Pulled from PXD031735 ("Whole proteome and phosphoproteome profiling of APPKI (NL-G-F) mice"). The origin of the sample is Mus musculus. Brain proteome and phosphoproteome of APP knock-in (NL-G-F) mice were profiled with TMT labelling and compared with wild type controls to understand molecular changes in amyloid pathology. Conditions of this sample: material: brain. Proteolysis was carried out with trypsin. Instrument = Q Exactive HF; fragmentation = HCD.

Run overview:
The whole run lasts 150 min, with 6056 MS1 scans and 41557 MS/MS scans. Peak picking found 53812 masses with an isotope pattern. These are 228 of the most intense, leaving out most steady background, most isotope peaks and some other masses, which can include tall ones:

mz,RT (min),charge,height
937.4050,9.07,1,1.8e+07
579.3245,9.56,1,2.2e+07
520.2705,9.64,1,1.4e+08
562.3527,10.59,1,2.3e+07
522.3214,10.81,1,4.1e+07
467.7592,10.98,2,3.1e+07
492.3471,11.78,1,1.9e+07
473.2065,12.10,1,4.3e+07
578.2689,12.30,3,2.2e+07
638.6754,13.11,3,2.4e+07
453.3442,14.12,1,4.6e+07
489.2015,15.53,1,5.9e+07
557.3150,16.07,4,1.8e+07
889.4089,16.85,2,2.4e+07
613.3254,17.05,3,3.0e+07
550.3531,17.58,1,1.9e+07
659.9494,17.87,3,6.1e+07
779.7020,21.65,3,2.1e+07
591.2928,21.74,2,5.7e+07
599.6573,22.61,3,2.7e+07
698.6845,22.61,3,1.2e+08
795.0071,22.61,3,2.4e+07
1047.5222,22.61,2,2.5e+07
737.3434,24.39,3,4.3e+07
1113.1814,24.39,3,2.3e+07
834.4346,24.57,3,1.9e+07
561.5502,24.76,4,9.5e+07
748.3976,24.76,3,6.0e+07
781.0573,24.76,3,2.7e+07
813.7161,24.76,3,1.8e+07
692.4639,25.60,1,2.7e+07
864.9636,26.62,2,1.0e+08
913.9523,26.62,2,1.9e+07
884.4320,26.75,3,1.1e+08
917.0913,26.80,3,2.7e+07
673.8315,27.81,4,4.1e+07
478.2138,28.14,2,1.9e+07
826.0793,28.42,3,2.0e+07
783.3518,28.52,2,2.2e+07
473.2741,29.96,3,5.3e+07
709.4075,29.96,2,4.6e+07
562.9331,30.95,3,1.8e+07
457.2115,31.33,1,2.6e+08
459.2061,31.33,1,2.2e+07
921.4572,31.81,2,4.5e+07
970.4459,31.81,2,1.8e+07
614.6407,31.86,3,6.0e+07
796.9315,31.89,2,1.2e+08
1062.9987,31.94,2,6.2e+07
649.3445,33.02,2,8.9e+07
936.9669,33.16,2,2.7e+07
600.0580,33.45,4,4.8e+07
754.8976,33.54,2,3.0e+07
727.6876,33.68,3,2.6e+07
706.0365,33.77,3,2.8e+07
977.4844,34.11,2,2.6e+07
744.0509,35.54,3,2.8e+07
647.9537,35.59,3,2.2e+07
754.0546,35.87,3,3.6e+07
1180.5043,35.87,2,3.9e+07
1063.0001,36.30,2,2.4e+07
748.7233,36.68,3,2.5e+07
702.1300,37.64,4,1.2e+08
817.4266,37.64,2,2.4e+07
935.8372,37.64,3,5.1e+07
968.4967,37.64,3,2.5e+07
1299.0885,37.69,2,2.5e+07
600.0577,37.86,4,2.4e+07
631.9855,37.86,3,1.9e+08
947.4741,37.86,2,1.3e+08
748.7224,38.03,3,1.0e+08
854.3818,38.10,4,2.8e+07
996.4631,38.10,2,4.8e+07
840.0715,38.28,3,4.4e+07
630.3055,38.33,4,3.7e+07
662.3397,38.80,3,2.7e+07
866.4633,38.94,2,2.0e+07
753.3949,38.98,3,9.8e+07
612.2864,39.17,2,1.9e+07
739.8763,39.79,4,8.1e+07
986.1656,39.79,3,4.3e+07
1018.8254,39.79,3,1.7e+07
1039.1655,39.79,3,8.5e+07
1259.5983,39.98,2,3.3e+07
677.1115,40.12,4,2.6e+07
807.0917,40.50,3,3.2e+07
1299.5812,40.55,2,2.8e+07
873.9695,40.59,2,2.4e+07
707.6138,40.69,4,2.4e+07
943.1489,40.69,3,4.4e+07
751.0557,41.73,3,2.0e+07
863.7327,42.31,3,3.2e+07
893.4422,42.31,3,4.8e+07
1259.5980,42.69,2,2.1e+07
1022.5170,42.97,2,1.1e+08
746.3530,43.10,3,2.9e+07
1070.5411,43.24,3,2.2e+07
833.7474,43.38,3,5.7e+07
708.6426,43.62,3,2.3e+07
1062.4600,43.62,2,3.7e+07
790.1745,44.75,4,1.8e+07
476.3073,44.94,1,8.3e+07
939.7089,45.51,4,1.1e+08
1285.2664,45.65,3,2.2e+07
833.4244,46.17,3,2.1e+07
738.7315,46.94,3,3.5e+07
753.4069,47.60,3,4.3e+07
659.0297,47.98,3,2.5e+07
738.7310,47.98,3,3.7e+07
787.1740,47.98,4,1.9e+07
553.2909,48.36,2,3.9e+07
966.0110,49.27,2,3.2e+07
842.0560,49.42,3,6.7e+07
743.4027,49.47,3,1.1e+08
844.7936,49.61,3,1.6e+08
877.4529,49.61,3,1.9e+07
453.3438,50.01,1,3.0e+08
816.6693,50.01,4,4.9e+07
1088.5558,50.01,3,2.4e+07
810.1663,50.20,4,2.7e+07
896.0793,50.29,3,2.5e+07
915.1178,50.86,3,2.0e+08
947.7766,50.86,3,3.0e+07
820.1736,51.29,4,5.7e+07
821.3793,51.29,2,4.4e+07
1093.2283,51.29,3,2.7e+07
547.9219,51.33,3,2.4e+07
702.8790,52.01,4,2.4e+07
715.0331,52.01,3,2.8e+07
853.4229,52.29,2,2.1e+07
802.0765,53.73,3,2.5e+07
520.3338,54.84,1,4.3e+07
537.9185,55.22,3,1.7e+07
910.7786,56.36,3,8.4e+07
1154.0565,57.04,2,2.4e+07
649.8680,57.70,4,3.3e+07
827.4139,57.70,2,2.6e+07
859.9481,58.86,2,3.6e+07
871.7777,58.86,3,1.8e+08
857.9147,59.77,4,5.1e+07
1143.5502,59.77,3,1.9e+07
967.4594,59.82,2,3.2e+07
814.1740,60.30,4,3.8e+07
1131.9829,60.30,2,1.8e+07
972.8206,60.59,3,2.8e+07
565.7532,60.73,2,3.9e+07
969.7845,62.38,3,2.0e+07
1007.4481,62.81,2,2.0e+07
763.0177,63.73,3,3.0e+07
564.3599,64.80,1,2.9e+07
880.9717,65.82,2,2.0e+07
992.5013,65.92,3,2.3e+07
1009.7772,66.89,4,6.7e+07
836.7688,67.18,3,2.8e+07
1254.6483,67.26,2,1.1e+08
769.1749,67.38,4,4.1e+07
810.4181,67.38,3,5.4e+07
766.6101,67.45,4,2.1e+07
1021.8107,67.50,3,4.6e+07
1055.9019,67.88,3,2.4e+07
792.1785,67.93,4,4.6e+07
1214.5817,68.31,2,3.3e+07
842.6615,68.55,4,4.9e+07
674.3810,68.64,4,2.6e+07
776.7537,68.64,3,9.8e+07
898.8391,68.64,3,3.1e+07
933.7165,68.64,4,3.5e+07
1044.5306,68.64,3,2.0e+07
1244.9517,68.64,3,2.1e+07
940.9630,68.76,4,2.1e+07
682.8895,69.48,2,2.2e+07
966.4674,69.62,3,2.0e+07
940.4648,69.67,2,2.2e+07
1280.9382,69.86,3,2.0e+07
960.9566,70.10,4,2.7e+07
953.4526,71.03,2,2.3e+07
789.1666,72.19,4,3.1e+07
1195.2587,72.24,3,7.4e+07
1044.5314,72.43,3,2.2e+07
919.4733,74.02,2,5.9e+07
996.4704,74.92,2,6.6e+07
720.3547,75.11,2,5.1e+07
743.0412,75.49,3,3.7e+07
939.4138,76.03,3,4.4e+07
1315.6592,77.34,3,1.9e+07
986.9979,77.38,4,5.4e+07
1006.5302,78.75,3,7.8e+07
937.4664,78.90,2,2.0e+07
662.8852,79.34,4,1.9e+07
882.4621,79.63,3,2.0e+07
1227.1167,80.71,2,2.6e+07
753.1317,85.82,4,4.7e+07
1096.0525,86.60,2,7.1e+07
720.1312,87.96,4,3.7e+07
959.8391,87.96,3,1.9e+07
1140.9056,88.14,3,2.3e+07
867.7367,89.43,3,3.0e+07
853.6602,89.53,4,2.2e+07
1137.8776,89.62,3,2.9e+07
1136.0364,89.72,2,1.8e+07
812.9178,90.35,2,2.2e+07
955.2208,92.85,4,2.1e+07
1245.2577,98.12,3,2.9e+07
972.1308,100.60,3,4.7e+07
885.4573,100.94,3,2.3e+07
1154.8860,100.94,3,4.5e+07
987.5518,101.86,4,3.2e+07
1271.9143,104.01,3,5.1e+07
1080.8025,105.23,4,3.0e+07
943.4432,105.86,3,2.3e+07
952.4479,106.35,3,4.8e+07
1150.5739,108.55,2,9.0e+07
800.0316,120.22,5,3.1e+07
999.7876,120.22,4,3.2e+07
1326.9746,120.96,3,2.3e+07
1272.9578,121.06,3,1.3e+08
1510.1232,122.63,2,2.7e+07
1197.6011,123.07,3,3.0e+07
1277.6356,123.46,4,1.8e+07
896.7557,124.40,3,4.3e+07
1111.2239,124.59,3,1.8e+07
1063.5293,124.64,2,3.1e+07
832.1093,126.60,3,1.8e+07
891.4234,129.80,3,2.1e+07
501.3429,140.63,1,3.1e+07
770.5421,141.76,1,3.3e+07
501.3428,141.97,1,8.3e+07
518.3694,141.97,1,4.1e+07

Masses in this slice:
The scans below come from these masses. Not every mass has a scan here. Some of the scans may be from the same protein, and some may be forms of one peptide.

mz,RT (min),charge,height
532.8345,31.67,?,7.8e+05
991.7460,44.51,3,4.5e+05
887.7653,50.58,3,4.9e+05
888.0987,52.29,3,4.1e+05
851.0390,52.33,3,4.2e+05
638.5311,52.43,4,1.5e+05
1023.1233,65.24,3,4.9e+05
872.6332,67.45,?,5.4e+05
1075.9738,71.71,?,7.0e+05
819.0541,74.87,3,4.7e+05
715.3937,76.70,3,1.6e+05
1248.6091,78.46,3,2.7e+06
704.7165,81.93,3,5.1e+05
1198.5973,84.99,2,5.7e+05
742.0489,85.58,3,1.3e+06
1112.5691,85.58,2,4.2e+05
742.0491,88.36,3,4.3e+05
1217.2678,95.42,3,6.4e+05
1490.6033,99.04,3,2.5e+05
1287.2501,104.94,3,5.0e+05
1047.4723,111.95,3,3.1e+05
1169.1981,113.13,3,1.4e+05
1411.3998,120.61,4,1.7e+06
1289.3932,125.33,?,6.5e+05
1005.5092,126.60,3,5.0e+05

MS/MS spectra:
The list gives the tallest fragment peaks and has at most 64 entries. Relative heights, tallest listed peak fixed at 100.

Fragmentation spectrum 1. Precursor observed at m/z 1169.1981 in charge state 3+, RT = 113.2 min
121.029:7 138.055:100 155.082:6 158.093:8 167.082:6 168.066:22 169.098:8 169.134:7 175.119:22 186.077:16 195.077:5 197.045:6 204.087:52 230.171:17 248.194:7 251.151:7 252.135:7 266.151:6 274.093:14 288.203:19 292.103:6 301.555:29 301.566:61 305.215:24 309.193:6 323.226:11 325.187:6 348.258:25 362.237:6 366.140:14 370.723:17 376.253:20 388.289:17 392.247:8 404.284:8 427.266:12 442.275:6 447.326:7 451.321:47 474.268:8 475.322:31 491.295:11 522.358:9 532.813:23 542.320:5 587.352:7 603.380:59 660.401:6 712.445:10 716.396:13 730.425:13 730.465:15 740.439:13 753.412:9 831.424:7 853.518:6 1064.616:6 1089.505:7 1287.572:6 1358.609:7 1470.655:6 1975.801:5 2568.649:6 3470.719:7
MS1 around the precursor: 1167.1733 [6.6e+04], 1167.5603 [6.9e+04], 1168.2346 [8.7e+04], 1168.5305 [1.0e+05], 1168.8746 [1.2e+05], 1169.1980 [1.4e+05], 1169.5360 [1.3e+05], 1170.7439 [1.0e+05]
Sequence: (+304.21)-AVQHLQT(+79.97)ISNLSENQAS(+79.97)EEEDELGELR via the M+2 peak (weak, 55%) / (+304.21)-AVQHLQT(+79.97)IS(+79.97)N(+0.98)LSENQASEEEDELGELR via the M+1 peak (very weak, 15%) / (+304.21)-AVQHLQT(+79.97)IS(+79.97)NLSEN(+0.98)QASEEEDELGELR via the M+1 peak (very weak, 10%) / something else (very weak, 20%)
Source protein: Protein phosphatase 1 regulatory subunit 1B (Ppp1r1b, Q60829), if the peptide is right
Fragment assignments (top candidate): 603.380 is b3, 475.322 is b2, 348.258 is a1, 305.215 is cleaved tag, 532.813 is b7-H3PO4^2, 175.119 is y1, 376.253 is b1, 288.203 is y2, 370.723 is b4^2, 740.439 is b4, 716.396 is y6, 427.266 is b5^2, 491.295 is b6^2, 712.445 is a4, 474.268 is y4, 158.093 is y1-NH3, 1358.609 is y12-H3PO4, 1089.505 is y9, 587.352 is y5, 831.424 is y7, 447.326 is a2, 1064.616 is b7-H3PO4, 853.518 is b5, 1287.572 is y11-H3PO4

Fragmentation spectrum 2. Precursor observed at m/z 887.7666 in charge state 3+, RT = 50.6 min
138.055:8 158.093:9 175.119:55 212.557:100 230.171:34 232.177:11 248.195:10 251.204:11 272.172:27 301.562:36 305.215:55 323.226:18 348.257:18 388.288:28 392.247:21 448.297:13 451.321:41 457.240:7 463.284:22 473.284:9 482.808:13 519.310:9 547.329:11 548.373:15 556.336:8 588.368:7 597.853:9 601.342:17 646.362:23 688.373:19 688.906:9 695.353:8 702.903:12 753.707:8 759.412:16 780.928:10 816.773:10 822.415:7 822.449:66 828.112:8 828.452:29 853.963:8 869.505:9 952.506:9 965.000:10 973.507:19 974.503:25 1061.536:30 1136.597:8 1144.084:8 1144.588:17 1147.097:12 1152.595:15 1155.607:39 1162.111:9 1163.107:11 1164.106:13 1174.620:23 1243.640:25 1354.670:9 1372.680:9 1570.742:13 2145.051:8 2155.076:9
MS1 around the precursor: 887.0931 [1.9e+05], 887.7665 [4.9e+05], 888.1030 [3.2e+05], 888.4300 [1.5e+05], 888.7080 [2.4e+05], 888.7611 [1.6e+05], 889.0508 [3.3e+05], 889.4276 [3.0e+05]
Sequence: (+304.21)-SAK(+304.21)S(+79.97)EES(+79.97)LSSQASGAGLQR (very strong, 99%)
Source protein: Rho GTPase-activating protein 33 (Arhgap33, Q80YF9)
Fragment assignments: 305.215 is cleaved tag, 175.119 is y1, 1061.536 is y11, 974.503 is y10, 1243.640 is y13-H3PO4, 1174.620 is y12, 463.284 is b2, 392.247 is b1, 688.373 is y7, 601.342 is y6, 759.412 is y8, 448.297 is b3^2, 482.808 is b4-H3PO4^2, 547.329 is b5-H3PO4^2, 1372.680 is y14-H3PO4, 473.284 is y4, 158.093 is y1-NH3, 695.353 is b7-H3PO4^2

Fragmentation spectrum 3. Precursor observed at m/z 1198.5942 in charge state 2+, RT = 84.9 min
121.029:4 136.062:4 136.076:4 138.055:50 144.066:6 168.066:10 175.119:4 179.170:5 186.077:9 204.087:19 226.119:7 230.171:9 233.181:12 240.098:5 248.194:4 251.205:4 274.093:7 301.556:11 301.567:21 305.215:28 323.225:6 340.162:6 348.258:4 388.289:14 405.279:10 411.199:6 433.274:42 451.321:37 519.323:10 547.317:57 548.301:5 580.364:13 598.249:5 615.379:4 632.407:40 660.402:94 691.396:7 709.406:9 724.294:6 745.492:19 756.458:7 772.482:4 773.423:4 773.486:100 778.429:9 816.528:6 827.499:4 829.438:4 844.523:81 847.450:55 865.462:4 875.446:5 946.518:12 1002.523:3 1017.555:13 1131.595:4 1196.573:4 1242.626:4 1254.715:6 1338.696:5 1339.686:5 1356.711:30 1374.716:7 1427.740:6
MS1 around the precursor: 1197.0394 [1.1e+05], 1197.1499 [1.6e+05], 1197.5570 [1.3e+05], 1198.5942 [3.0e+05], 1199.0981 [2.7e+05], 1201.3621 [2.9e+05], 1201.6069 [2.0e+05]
Sequence: (+304.21)-QNLLAPQNAVS(+79.97)S(+79.97)EEK(+304.21) (very strong, 99%)
Source protein: Osteopontin (Spp1, P10923)
Fragment assignments: 773.486 is b4, 660.402 is b3, 844.523 is b5, 547.317 is b2, 433.274 is b1, 632.407 is a3, 451.321 is y1, 305.215 is cleaved tag, 745.492 is a4, 580.364 is y2, 519.323 is a2, 405.279 is a1, 778.429 is y4-H3PO4, 709.406 is y3, 756.458 is b4-NH3, 226.119 is PQ internal, 691.396 is y3-H2O, 816.528 is a5, 340.162 is PQN internal, 411.199 is APQN internal, 1254.715 is b9, 598.249 is y7-H2O^2, 827.499 is b5-NH3

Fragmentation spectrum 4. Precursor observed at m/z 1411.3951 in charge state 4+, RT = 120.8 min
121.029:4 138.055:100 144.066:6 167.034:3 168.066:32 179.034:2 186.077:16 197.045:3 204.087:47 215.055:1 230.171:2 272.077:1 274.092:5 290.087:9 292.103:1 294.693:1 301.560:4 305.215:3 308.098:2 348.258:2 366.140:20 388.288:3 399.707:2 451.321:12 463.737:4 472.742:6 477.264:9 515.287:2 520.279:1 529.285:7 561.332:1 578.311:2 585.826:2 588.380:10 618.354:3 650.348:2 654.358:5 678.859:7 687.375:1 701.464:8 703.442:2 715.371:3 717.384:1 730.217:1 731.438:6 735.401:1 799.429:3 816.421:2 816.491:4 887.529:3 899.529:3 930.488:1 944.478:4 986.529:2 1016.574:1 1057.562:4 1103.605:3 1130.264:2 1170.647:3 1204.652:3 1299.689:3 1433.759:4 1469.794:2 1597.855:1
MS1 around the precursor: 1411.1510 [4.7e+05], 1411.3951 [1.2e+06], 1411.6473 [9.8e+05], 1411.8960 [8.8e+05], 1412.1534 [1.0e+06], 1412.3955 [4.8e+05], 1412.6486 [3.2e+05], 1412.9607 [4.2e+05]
Sequence: unknown

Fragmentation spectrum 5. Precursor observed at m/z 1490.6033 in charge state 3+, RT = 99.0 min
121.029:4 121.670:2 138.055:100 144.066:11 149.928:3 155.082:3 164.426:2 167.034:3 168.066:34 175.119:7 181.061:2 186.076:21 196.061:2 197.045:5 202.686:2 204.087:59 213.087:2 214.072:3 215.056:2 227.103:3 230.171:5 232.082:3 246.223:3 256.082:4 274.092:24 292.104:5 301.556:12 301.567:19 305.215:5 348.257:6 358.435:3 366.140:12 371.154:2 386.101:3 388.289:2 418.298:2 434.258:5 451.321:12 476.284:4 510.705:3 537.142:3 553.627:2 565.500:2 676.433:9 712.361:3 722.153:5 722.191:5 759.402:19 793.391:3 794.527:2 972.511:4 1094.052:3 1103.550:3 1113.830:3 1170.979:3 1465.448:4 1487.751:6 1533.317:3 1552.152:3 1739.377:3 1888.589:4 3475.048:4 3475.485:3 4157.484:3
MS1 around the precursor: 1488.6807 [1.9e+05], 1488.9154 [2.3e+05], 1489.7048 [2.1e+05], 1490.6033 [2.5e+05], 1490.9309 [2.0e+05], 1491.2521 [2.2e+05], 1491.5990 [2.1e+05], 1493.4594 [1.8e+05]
Sequence: (+304.21)-EETEY(+79.97)EY(+79.97)SGSEEEDDSHGEEGEPSSIMNVPGESTLR via the M+1 peak (very weak, 10%) / (+304.21)-EETEY(+79.97)EYSGSEEEDDS(+79.97)HGEEGEPSSIMNVPGESTLR via the M+1 peak (very weak, 10%) / (+304.21)-EETEY(+79.97)EYS(+79.97)GSEEEDDSHGEEGEPSSIMNVPGESTLR via the M+1 peak (very weak, 5%) / (+304.21)-EETEY(+79.97)EYSGS(+79.97)EEEDDSHGEEGEPSSIMNVPGESTLR via the M+1 peak (very weak, 5%) / something else (moderate, 70%)
Source protein: Misshapen-like kinase 1 (Mink1, Q9JM52), if the peptide is right
Fragment assignments (top candidate): 759.402 is y7, 175.119 is y1, 1487.751 is y14, 434.258 is b1, 305.215 is cleaved tag, 476.284 is y4, 972.511 is y9, 1103.550 is y10, 793.391 is b4

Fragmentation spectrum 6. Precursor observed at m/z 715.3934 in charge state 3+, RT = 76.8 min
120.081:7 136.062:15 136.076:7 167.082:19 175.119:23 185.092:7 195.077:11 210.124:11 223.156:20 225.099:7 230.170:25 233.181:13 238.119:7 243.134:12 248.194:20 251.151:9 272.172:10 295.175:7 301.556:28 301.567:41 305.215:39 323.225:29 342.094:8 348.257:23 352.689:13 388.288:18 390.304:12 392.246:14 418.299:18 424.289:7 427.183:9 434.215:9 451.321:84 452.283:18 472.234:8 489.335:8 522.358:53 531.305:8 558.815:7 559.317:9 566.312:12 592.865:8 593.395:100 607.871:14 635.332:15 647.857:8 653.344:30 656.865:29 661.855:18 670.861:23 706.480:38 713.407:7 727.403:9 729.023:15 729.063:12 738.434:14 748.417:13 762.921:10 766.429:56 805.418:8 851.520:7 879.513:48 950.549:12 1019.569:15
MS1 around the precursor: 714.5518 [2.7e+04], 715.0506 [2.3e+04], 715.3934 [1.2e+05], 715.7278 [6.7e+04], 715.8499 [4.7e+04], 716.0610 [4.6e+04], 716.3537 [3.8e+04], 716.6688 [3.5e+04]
Sequence: (+304.21)-SSSSLLAS(+79.97)PSHIAAK(+304.21) (strong, 85%) / (+304.21)-SSSSLLASPS(+79.97)HIAAK(+304.21) (very weak, 15%)
Source protein: Extended synaptotagmin-2 (Esyt2, Q3TZZ7)
Fragment assignments (top candidate): 593.395 is y3, 451.321 is y1, 766.429 is b5, 522.358 is y2, 879.513 is b6, 305.215 is cleaved tag, 706.480 is y4, 653.344 is b4, 670.861 is b11-H3PO4^2, 223.156 is HI-CO internal, 167.082 is PS-H2O internal, 1019.569 is b8-H3PO4, 635.332 is b4-H2O, 392.246 is b1, 738.434 is a5, 748.417 is b5-H2O, 566.312 is b3, 950.549 is b7, 762.921 is b13-H3PO4^2, 727.403 is b12-H3PO4^2, 251.151 is HI internal, 185.092 is PS internal, 225.099 is SH internal, 851.520 is a6

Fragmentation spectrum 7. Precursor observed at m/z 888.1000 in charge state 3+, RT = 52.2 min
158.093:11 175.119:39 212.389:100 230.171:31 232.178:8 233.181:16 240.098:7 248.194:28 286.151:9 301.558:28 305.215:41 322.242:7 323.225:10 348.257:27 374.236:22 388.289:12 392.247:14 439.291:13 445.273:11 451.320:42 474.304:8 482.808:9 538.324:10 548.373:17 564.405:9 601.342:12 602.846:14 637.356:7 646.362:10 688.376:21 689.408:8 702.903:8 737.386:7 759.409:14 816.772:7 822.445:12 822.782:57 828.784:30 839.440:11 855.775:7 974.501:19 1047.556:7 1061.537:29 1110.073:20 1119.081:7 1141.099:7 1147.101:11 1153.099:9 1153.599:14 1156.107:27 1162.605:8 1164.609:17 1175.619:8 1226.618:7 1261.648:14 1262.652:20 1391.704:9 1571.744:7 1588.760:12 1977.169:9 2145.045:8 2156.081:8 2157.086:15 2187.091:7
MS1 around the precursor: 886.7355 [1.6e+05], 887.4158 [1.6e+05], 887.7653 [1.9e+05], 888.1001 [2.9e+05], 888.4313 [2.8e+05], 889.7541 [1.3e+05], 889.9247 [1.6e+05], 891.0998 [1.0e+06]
Sequence: (+304.21)-S(+79.97)AK(+304.21)SEES(+79.97)LSSQASGAGLQR via the M+1 peak (weak, 50%) / (+304.21)-S(+79.97)AK(+304.21)S(+79.97)EESLSSQASGAGLQR via the M+1 peak (weak, 45%)
Source protein: Rho GTPase-activating protein 33 (Arhgap33, Q80YF9)
Fragment assignments (top candidate): 305.215 is cleaved tag, 175.119 is y1, 1061.537 is y11, 688.376 is y7, 974.501 is y10, 759.409 is y8, 439.291 is b3-H3PO4^2, 1588.760 is y16-H3PO4, 601.342 is y6, 445.273 is b2-H3PO4, 158.093 is y1-NH3, 286.151 is y2-NH3, 482.808 is b4-H3PO4^2

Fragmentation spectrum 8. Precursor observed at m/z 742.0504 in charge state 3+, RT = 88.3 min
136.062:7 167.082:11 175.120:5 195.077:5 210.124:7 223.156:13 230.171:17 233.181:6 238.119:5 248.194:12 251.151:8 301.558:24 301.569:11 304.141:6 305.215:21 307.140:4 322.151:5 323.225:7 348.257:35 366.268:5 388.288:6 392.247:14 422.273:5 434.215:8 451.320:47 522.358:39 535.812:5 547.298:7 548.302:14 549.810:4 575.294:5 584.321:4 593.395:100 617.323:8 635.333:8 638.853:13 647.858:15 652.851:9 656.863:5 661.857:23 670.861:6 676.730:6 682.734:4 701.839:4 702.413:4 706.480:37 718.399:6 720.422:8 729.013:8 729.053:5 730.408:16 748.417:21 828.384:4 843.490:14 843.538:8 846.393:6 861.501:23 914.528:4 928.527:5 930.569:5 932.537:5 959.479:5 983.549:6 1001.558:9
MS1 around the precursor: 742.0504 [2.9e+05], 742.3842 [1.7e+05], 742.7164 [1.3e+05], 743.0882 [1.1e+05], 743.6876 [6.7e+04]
Compared with scan 6, the neutral mass is about 79.97 Da heavier. Recurring here: scan 6's b1, y1, y2, y3 and y4. Shifted by that mass: that scan's b5 to 846.393, b6 to 959.479.
Sequence: (+304.21)-SSS(+79.97)SLLAS(+79.97)PSHIAAK(+304.21) (weak, 55%) / (+304.21)-SS(+79.97)SSLLAS(+79.97)PSHIAAK(+304.21) (very weak, 20%) / (+304.21)-SSSS(+79.97)LLAS(+79.97)PSHIAAK(+304.21) (very weak, 15%)
Source protein: Extended synaptotagmin-2 (Esyt2, Q3TZZ7)
Fragment assignments (top candidate): 593.395 is y3, 451.320 is y1, 522.358 is y2, 706.480 is y4, 861.501 is b6-H3PO4, 748.417 is b5-H3PO4, 305.215 is cleaved tag, 548.302 is b3-H3PO4, 392.247 is b1, 223.156 is HI-CO internal, 635.333 is b4-H3PO4, 843.538 is y5, 251.151 is HI internal, 846.393 is b5, 304.141 is PSH-H2O internal, 422.273 is y5^2, 932.537 is b7-H3PO4, 930.569 is y6, 959.479 is b6, 322.151 is PSH internal, 828.384 is b5-H2O

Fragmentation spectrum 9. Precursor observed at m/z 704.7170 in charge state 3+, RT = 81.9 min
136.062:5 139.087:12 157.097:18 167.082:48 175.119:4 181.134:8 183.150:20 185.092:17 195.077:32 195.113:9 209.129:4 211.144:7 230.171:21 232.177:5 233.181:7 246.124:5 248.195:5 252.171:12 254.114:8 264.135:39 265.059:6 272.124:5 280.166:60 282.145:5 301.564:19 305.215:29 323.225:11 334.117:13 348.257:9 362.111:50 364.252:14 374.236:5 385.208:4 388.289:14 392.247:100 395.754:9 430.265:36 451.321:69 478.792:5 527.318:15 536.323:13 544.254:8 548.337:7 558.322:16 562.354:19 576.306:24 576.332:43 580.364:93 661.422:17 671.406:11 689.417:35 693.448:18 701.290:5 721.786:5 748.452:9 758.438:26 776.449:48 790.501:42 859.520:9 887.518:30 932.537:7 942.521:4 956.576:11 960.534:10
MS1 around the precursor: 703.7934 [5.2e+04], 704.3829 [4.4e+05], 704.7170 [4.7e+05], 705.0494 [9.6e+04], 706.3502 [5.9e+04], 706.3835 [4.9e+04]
Sequence: (+304.21)-SPSLSPSPPS(+79.97)PIEK(+304.21) via the M+1 peak (strong, 90%)
Source protein: Microtubule-associated protein 1B (Map1b, P14873)
Fragment assignments: 392.247 is b1, 580.364 is y2, 451.321 is y1, 362.111 is PPS(+79.97) internal, 776.449 is b5, 167.082 is PS-H2O internal, 576.332 is b3, 790.501 is y4, 264.135 is PSP-H2O internal, 430.265 is y5-H3PO4^2, 689.417 is b4, 305.215 is cleaved tag, 758.438 is b5-H2O, 576.306 is y7^2, 183.150 is PI-CO internal, 562.354 is y2-H2O, 693.448 is y3, 157.097 is PS-CO internal, 661.422 is a4, 185.092 is PS internal, 558.322 is b3-H2O, 527.318 is y7-H3PO4^2, 364.252 is a1, 671.406 is b4-H2O, 956.576 is y6-H3PO4, 960.534 is b7, 748.452 is a5, 195.113 is PP internal, 859.520 is y5-H3PO4, 395.754 is y4^2, 254.114 is SPS-H2O internal, 932.537 is a7, 211.144 is PI internal, 548.337 is a3, 265.059 is PS(+79.97) internal, 478.792 is y6-H3PO4^2, 701.290 is PPS(+79.97)PIE internal, 272.124 is SPS internal, 282.145 is PSP internal, 942.521 is b7-H2O, 385.208 is PSLS internal

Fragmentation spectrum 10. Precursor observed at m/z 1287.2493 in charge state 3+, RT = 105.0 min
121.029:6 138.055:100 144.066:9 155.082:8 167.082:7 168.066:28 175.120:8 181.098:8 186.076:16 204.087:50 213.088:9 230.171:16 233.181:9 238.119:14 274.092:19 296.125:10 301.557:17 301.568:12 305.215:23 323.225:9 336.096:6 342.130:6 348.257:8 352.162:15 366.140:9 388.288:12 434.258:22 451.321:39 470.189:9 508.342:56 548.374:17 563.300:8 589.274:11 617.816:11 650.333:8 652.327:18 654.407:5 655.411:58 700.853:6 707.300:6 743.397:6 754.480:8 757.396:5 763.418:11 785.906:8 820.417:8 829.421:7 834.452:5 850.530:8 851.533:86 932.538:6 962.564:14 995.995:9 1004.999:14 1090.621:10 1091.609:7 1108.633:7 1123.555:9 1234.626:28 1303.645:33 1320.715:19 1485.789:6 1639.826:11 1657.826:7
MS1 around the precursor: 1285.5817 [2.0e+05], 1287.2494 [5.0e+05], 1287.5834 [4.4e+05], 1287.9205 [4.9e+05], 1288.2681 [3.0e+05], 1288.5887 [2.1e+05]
Sequence: (+304.21)-EESLAREDS(+79.97)PLGSPGS(+79.97)QPGT(+79.97)PDEQPVFGK(+304.21) (strong, 90%) / (+304.21)-EESLAREDS(+79.97)PLGS(+79.97)PGSQPGT(+79.97)PDEQPVFGK(+304.21) (very weak, 5%)
Source protein: Ermin (Ermn, Q5EBJ4)
Fragment assignments (top candidate): 851.533 is y5, 655.411 is y3, 508.342 is y2, 451.321 is y1, 1303.645 is b9-H3PO4, 1234.626 is b8, 305.215 is cleaved tag, 434.258 is b1, 1320.715 is y9, 652.327 is b9-H3PO4^2, 962.564 is y6-NH3, 617.816 is b8^2, 763.418 is b4, 1090.621 is y7-H2O, 470.189 is PDEQ internal, 213.088 is PD internal, 650.333 is b3, 785.906 is b12-H3PO4^2, 563.300 is b2, 155.082 is PG internal, 754.480 is y4, 1091.609 is y7-NH3, 1657.826 is b13-H3PO4, 829.421 is b13-H3PO4^2, 1108.633 is y7, 336.096 is PGT(+79.97) internal, 342.130 is PDE internal, 700.853 is b10-H3PO4^2, 834.452 is b5, 757.396 is b11-H3PO4^2

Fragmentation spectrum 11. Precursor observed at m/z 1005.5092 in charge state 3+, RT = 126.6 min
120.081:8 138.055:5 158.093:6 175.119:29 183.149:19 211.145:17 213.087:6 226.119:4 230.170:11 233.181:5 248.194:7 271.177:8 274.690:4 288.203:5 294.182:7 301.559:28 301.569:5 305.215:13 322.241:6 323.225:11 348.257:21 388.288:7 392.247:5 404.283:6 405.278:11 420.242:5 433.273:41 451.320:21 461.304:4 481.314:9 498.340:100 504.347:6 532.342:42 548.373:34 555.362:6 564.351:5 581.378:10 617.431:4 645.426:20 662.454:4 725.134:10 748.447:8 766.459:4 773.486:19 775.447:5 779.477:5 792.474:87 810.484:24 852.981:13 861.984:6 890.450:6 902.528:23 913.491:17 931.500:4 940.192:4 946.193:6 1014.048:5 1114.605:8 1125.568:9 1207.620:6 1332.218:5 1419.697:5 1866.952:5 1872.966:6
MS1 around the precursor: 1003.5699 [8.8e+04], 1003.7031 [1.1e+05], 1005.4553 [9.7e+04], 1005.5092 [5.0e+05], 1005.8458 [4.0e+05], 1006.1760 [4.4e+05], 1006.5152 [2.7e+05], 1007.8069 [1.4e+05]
Sequence: (+304.21)-QVLQEPDFAQS(+79.97)LLRDPNT(+79.97)PIIR (very strong, 99%)
Source protein: Frizzled-3 (Fzd3, Q61086)
Fragment assignments: 498.340 is y4, 792.474 is y7-H3PO4, 532.342 is b2, 433.273 is b1, 175.119 is y1, 902.528 is b5, 645.426 is b3, 183.149 is PI-CO internal, 773.486 is b4, 211.145 is PI internal, 305.215 is cleaved tag, 405.278 is a1, 581.378 is y5-H3PO4, 481.314 is y4-NH3, 120.081 is F immonium, 271.177 is y2-NH3, 1114.605 is b7, 213.087 is PD internal, 504.347 is a2, 890.450 is y7, 158.093 is y1-NH3, 1014.048 is b15-H3PO4^2, 288.203 is y2, 617.431 is a3

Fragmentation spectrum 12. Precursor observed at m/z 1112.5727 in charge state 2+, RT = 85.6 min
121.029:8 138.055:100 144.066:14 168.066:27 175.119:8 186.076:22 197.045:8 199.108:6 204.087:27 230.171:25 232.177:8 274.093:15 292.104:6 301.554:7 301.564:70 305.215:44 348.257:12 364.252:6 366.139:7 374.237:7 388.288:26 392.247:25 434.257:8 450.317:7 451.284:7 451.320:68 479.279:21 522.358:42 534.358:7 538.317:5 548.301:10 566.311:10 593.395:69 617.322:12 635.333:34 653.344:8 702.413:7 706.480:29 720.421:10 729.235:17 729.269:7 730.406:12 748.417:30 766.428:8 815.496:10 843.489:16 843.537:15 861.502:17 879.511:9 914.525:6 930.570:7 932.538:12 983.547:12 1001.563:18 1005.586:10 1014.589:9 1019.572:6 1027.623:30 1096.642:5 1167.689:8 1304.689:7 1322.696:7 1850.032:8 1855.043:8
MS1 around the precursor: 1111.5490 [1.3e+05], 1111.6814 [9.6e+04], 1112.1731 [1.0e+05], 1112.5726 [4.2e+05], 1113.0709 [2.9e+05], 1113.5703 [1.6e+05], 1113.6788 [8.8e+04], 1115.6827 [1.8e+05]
Relative to scan 6, the neutral mass is about 79.97 Da heavier. Recurring here: scan 6's b1, b3, y1, y2, y3 and y4.
Sequence: (+304.21)-SSSS(+79.97)LLAS(+79.97)PSHIAAK(+304.21) (strong, 95%)
Source protein: Extended synaptotagmin-2 (Esyt2, Q3TZZ7)
Fragment assignments: 593.395 is y3, 451.320 is y1, 305.215 is cleaved tag, 522.358 is y2, 635.333 is b4-H3PO4, 1027.623 is y7, 748.417 is b5-H3PO4, 706.480 is y4, 392.247 is b1, 479.279 is b2, 861.502 is b6-H3PO4, 843.537 is y5, 932.538 is b7-H3PO4, 566.311 is b3, 548.301 is b3-H2O, 1167.689 is y9-H3PO4, 451.284 is a2, 930.570 is y6, 364.252 is a1, 538.317 is a3, 1096.642 is y8-H3PO4

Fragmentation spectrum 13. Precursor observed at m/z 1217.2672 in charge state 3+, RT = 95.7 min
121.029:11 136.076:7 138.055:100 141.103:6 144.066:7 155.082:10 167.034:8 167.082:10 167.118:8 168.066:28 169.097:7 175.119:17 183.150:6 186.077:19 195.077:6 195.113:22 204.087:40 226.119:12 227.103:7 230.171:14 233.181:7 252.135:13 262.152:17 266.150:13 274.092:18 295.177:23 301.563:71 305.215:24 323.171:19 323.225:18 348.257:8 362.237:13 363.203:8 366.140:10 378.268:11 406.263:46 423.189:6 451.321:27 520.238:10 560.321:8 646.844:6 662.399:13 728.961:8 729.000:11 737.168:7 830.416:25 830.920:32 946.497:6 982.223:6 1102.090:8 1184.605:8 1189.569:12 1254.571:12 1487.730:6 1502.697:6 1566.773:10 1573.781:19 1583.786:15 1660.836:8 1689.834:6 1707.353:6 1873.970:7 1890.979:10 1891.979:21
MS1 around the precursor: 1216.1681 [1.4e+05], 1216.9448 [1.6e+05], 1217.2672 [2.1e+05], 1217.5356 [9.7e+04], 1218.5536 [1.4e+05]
Sequence: (+304.21)-TPASSSETARPSNS(+79.97)PPLPPSLPLTGTAEEESR via the M+2 peak (moderate, 75%) / something else (very weak, 25%)
Source protein: Echinoderm microtubule-associated protein-like 4 (Eml4, Q3UMY5), if the peptide is right
Fragment assignments: 406.263 is b1, 830.920 is b14-H3PO4^2+i, 830.416 is b14-H3PO4^2, 305.215 is cleaved tag, 1891.979 is y18+i, 1573.781 is b13-NH3, 262.152 is y2, 175.119 is y1, 1583.786 is y15, 1189.569 is y11, 378.268 is a1, 1890.979 is y18, 520.238 is y4, 1566.773 is y15-NH3, 1873.970 is y18-NH3, 646.844 is b10^2

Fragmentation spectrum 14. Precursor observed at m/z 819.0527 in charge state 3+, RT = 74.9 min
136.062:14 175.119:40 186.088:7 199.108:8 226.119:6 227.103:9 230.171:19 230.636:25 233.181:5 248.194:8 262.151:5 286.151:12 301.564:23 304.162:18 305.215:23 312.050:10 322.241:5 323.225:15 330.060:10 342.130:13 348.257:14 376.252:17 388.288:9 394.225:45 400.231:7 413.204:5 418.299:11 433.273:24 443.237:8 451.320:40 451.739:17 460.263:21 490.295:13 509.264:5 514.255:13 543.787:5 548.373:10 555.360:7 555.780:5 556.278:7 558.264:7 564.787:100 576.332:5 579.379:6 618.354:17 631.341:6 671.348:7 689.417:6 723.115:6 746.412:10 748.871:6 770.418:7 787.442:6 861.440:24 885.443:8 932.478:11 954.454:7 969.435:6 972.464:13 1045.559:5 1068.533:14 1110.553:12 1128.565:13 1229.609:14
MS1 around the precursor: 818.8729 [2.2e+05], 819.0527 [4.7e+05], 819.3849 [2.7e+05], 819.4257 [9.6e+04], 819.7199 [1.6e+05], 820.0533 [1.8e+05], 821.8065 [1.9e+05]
Sequence: (+304.21)-QGQQDALS(+79.97)DPEDVLDRER (very strong, 99%)
Source protein: Zinc finger RNA binding protein 2 (Zfr2, E9Q5M4)
Fragment assignments: 564.787 is y9^2, 394.225 is y6^2, 175.119 is y1, 230.636 is y3^2, 861.440 is b5, 433.273 is b1, 305.215 is cleaved tag, 460.263 is y3, 304.162 is y2, 451.739 is y7^2, 618.354 is b3, 1229.609 is b9-H3PO4, 342.130 is DPE internal, 1128.565 is y9, 490.295 is b2, 1110.553 is y9-H2O, 286.151 is y2-H2O, 932.478 is b6, 746.412 is b4, 227.103 is PE internal, 199.108 is PE-CO internal, 885.443 is y7-NH3, 443.237 is y3-NH3, 770.418 is y6-NH3, 558.264 is y4-NH3, 556.278 is y9-NH3^2, 671.348 is y5-NH3, 186.088 is GQ internal, 748.871 is y13-H3PO4^2, 787.442 is y6, 555.780 is y9-H2O^2, 1045.559 is b7

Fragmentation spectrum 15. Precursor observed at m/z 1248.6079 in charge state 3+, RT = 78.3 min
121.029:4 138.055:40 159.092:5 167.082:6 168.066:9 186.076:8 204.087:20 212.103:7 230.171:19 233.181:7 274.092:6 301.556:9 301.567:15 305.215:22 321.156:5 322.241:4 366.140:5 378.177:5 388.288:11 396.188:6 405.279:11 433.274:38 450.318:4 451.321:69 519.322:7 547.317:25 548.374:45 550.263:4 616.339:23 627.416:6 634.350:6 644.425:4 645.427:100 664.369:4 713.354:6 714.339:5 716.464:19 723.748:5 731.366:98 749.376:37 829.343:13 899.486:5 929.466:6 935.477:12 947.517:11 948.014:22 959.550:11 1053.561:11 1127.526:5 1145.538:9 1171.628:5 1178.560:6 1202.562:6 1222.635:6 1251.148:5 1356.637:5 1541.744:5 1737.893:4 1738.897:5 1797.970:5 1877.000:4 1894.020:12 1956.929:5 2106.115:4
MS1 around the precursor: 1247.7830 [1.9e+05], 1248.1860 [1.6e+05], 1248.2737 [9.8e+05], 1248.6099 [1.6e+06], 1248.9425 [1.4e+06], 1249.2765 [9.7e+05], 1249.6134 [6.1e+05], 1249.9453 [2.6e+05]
Sequence: (+304.21)-QNSDPT(+79.97)SEGPGPSPNPPSWVRPDNEAPPK(+304.21) via the M+1 peak (weak, 45%) / (+304.21)-QNSDPTS(+79.97)EGPGPSPNPPSWVRPDNEAPPK(+304.21) via the M+1 peak (weak, 40%) / (+304.21)-QNS(+79.97)DPTSEGPGPSPNPPSWVRPDNEAPPK(+304.21) via the M+1 peak (very weak, 10%)
Source protein: Misshapen-like kinase 1 (Mink1, Q9JM52)
Fragment assignments (top candidate): 645.427 is y3, 731.366 is b4-H2O, 451.321 is y1, 548.374 is y2, 433.274 is b1, 749.376 is b4, 547.317 is b2, 616.339 is b3-H2O, 948.014 is y14^2+i, 305.215 is cleaved tag, 716.464 is y4, 1894.020 is y14, 947.517 is y14^2, 959.550 is y6, 405.279 is a1, 1145.538 is b8-H3PO4, 519.322 is a2, 212.103 is PN internal, 1202.562 is b9-H3PO4, 627.416 is y3-H2O, 396.188 is PSPN internal, 634.350 is b3, 929.466 is b6-H3PO4, 1356.637 is b11-H3PO4, 159.092 is W immonium, 1171.628 is y8, 1877.000 is y14-NH3, 550.263 is PGPSPN internal, 664.369 is y9^2

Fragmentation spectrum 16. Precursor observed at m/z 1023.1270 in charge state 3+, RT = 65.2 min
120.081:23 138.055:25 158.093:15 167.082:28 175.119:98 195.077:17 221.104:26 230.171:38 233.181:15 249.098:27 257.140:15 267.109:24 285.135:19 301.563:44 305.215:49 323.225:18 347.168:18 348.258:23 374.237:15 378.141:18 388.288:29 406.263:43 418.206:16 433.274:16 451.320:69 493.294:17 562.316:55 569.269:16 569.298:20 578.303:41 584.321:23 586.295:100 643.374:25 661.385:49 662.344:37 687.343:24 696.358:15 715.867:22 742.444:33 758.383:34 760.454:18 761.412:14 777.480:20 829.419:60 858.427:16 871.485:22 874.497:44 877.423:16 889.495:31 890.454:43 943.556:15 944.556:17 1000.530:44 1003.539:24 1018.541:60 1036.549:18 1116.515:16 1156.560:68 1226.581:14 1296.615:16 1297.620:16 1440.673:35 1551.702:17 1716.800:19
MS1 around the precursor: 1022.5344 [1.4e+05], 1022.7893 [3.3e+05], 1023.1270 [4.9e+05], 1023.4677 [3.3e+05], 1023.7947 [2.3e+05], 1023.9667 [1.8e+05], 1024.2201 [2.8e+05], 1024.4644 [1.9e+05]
Sequence: (+304.21)-TSS(+79.97)VVEEHFQGSAS(+79.97)PTEAATPAAGDR via the M+1 peak (strong, 95%)
Source protein: Zinc finger ZZ-type and EF-hand domain-containing protein 1 (Zzef1, Q5SSH7)
Fragment assignments: 586.295 is y6, 175.119 is y1, 1156.560 is y12, 829.419 is y9, 1018.541 is b7-H3PO4, 562.316 is b3-H3PO4, 661.385 is b4-H3PO4, 305.215 is cleaved tag, 406.263 is b1, 578.303 is b8-H3PO4^2, 1440.673 is y16-H3PO4, 758.383 is y8, 889.495 is b6-H3PO4, 249.098 is EH-H2O internal, 267.109 is EH internal, 687.343 is y7, 120.081 is F immonium, 715.867 is b10-H3PO4^2, 285.135 is y6-NH3^2, 347.168 is y3, 760.454 is b5-H3PO4, 493.294 is b2, 418.206 is y4, 569.269 is y6-NH3, 858.427 is b5, 1297.620 is y14-H3PO4+i, 1296.615 is y14-H3PO4, 1116.515 is b7, 158.093 is y1-NH3

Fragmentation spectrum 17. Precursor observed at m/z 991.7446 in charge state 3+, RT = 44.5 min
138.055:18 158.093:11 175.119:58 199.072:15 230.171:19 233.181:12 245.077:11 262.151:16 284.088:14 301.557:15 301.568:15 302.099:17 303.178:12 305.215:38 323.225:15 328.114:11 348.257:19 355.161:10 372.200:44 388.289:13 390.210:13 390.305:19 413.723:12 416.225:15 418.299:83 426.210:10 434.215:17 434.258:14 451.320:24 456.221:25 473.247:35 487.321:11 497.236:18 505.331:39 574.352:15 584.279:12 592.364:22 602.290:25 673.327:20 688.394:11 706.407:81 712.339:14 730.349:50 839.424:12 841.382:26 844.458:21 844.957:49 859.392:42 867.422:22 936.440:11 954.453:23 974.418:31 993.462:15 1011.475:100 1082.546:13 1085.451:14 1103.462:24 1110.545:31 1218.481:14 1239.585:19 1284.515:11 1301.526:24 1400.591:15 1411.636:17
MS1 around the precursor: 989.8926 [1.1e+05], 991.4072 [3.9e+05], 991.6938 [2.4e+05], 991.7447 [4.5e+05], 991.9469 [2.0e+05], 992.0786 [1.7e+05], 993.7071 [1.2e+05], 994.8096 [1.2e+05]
Sequence: [+304.2071]-LSSNC[+58.0055]SGVEGDVTDEDEGAEM[+15.9949]S[+79.9663]QR (moderate, 70%) / [+304.2071]-LSSNC[+58.0055]SGVEGDVT[+79.9663]DEDEGAEM[+15.9949]SQR (very weak, 20%)
Source protein: Inactive phospholipase C-like protein 2 (Plcl2, Q8K394)
Fragment assignments (top candidate): 1011.475 is b7, 418.299 is b1, 706.407 is b4, 175.119 is y1, 372.200 is y3-H3PO4, 505.331 is b2, 305.215 is cleaved tag, 1110.545 is b8, 954.453 is b6, 592.364 is b3, 867.422 is b5, 390.305 is a1, 1239.585 is b9, 1411.636 is b11, 302.099 is EGD internal, 574.352 is b3-H2O, 993.462 is b7-H2O, 284.088 is EGD-H2O internal, 1082.546 is a8, 303.178 is y2, 839.424 is a5, 245.077 is DE internal, 158.093 is y1-NH3, 936.440 is b6-H2O, 688.394 is b4-H2O, 487.321 is b2-H2O

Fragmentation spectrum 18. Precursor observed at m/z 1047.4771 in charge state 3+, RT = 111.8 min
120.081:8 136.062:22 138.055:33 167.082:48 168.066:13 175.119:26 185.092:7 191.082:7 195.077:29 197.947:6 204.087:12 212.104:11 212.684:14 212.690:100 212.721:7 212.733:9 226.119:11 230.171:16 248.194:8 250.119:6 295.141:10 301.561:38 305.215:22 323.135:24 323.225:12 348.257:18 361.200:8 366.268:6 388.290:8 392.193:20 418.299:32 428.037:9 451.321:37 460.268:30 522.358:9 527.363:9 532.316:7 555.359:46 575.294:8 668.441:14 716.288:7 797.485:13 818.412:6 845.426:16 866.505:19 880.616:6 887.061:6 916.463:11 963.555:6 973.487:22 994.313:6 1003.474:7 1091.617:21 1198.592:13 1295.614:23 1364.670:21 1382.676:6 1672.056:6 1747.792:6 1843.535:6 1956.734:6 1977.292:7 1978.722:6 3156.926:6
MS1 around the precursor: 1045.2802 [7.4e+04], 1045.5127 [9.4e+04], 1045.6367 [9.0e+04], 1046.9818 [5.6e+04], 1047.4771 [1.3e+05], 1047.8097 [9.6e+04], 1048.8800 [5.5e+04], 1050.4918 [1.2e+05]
Sequence: (+304.21)-LHLES(+79.97)PQPS(+79.97)PQPS(+79.97)PQGAGNVDVWR (strong, 95%)
Source protein: Cdc42 effector protein 2 (Cdc42ep2, Q8JZX9)
Fragment assignments: 555.359 is b2, 418.299 is b1, 460.268 is y3, 175.119 is y1, 973.487 is y9, 305.215 is cleaved tag, 1364.670 is y13-H3PO4, 1091.617 is b7-H3PO4, 866.505 is b5-H3PO4, 845.426 is y7, 668.441 is b3, 1198.592 is y11, 797.485 is b4, 916.463 is y8, 527.363 is a2, 575.294 is y4, 361.200 is y2, 963.555 is b6-H3PO4

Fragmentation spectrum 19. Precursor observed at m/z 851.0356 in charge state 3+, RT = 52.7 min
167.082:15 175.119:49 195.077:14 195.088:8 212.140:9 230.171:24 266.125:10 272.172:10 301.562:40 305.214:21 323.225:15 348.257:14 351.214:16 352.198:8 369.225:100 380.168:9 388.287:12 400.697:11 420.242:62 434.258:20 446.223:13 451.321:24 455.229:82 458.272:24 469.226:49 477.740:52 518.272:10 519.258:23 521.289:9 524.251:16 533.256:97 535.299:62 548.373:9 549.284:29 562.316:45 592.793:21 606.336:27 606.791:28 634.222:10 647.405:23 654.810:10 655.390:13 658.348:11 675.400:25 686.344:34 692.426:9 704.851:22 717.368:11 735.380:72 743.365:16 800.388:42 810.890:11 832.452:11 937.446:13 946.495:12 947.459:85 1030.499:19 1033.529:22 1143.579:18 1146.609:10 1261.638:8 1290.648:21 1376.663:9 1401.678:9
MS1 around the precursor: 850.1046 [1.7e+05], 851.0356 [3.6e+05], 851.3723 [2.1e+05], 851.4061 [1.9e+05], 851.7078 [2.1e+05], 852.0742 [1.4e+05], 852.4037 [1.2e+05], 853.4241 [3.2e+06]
Sequence: (+304.21)-DEHGGHQFLT(+79.97)PDEAPS(+79.97)PPR (very strong, 99%)
Source protein: Palmitoyltransferase ZDHHC14 (Zdhhc14, Q8BQQ1)
Fragment assignments: 369.225 is y3, 533.256 is b7^2, 947.459 is y9-H3PO4, 735.380 is y7-H3PO4, 535.299 is y5-H3PO4, 420.242 is b1, 175.119 is y1, 469.226 is b6^2, 800.388 is b5, 686.344 is b3, 549.284 is b2, 606.791 is b8^2, 606.336 is y6-H3PO4, 704.851 is b10-H3PO4^2, 305.214 is cleaved tag, 743.365 is b4, 351.214 is y3-H2O, 524.251 is b7-H2O^2, 937.446 is b6, 400.697 is b5^2, 810.890 is b12-H3PO4^2, 658.348 is a3, 272.172 is y2, 266.125 is HQ internal, 380.168 is GGHQ internal, 521.289 is a2, 195.088 is HG internal, 352.198 is y3-NH3

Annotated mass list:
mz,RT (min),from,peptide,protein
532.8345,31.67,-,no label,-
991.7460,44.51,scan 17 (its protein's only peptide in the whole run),[+304.2071]-LSSNC[+58.0055]SGVEGDVTDEDEGAEM[+15.9949]S[+79.9663]QR (site uncertain),Plcl2 (rests on one peptide)
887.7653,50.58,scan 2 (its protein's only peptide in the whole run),(+304.21)-SAK(+304.21)S(+79.97)EES(+79.97)LSSQASGAGLQR,Arhgap33 (rests on one peptide)
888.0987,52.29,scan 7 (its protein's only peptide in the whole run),(+304.21)-S(+79.97)AK(+304.21)SEES(+79.97)LSSQASGAGLQR via the M+1 peak (site uncertain),Arhgap33 (rests on one peptide)
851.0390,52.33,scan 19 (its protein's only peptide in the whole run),(+304.21)-DEHGGHQFLT(+79.97)PDEAPS(+79.97)PPR,Zdhhc14 (rests on one peptide)
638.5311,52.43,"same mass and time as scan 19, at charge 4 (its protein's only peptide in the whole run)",(+304.21)-DEHGGHQFLT(+79.97)PDEAPS(+79.97)PPR,Zdhhc14 (rests on one peptide)
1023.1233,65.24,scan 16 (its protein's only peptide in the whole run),(+304.21)-TSS(+79.97)VVEEHFQGSAS(+79.97)PTEAATPAAGDR via the M+1 peak,Zzef1 (rests on one peptide)
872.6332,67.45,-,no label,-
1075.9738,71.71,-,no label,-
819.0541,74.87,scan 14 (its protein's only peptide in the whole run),(+304.21)-QGQQDALS(+79.97)DPEDVLDRER,Zfr2 (rests on one peptide)
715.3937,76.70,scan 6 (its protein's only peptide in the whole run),(+304.21)-SSSSLLAS(+79.97)PSHIAAK(+304.21) (site uncertain),Esyt2 (rests on one peptide)
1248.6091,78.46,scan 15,(+304.21)-QNSDPT(+79.97)SEGPGPSPNPPSWVRPDNEAPPK(+304.21) via the M+1 peak (site uncertain),Mink1
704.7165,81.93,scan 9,(+304.21)-SPSLSPSPPS(+79.97)PIEK(+304.21) via the M+1 peak,Map1b
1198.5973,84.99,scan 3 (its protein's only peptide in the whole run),(+304.21)-QNLLAPQNAVS(+79.97)S(+79.97)EEK(+304.21),Spp1 (rests on one peptide)
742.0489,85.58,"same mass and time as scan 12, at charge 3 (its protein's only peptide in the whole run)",(+304.21)-SSSS(+79.97)LLAS(+79.97)PSHIAAK(+304.21),Esyt2 (rests on one peptide)
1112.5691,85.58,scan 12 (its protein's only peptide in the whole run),(+304.21)-SSSS(+79.97)LLAS(+79.97)PSHIAAK(+304.21),Esyt2 (rests on one peptide)
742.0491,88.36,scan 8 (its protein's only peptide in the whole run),(+304.21)-SSS(+79.97)SLLAS(+79.97)PSHIAAK(+304.21) (site uncertain),Esyt2 (rests on one peptide)
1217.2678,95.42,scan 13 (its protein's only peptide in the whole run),(+304.21)-TPASSSETARPSNS(+79.97)PPLPPSLPLTGTAEEESR via the M+2 peak (uncertain),"Eml4, if the peptide is right (rests on one peptide)"
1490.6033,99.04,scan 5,(+304.21)-EETEY(+79.97)EY(+79.97)SGSEEEDDSHGEEGEPSSIMNVPGESTLR via the M+1 peak (only a guess),"Mink1, if the peptide is right"
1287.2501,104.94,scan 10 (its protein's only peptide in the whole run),(+304.21)-EESLAREDS(+79.97)PLGSPGS(+79.97)QPGT(+79.97)PDEQPVFGK(+304.21) (site uncertain),Ermn (rests on one peptide)
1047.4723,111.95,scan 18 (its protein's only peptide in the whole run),(+304.21)-LHLES(+79.97)PQPS(+79.97)PQPS(+79.97)PQGAGNVDVWR,Cdc42ep2 (rests on one peptide)
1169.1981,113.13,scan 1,(+304.21)-AVQHLQT(+79.97)ISNLSENQAS(+79.97)EEEDELGELR via the M+2 peak (uncertain),"Ppp1r1b, if the peptide is right"
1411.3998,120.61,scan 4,no label,-
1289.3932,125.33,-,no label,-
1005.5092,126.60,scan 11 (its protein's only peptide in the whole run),(+304.21)-QVLQEPDFAQS(+79.97)LLRDPNT(+79.97)PIIR,Fzd3 (rests on one peptide)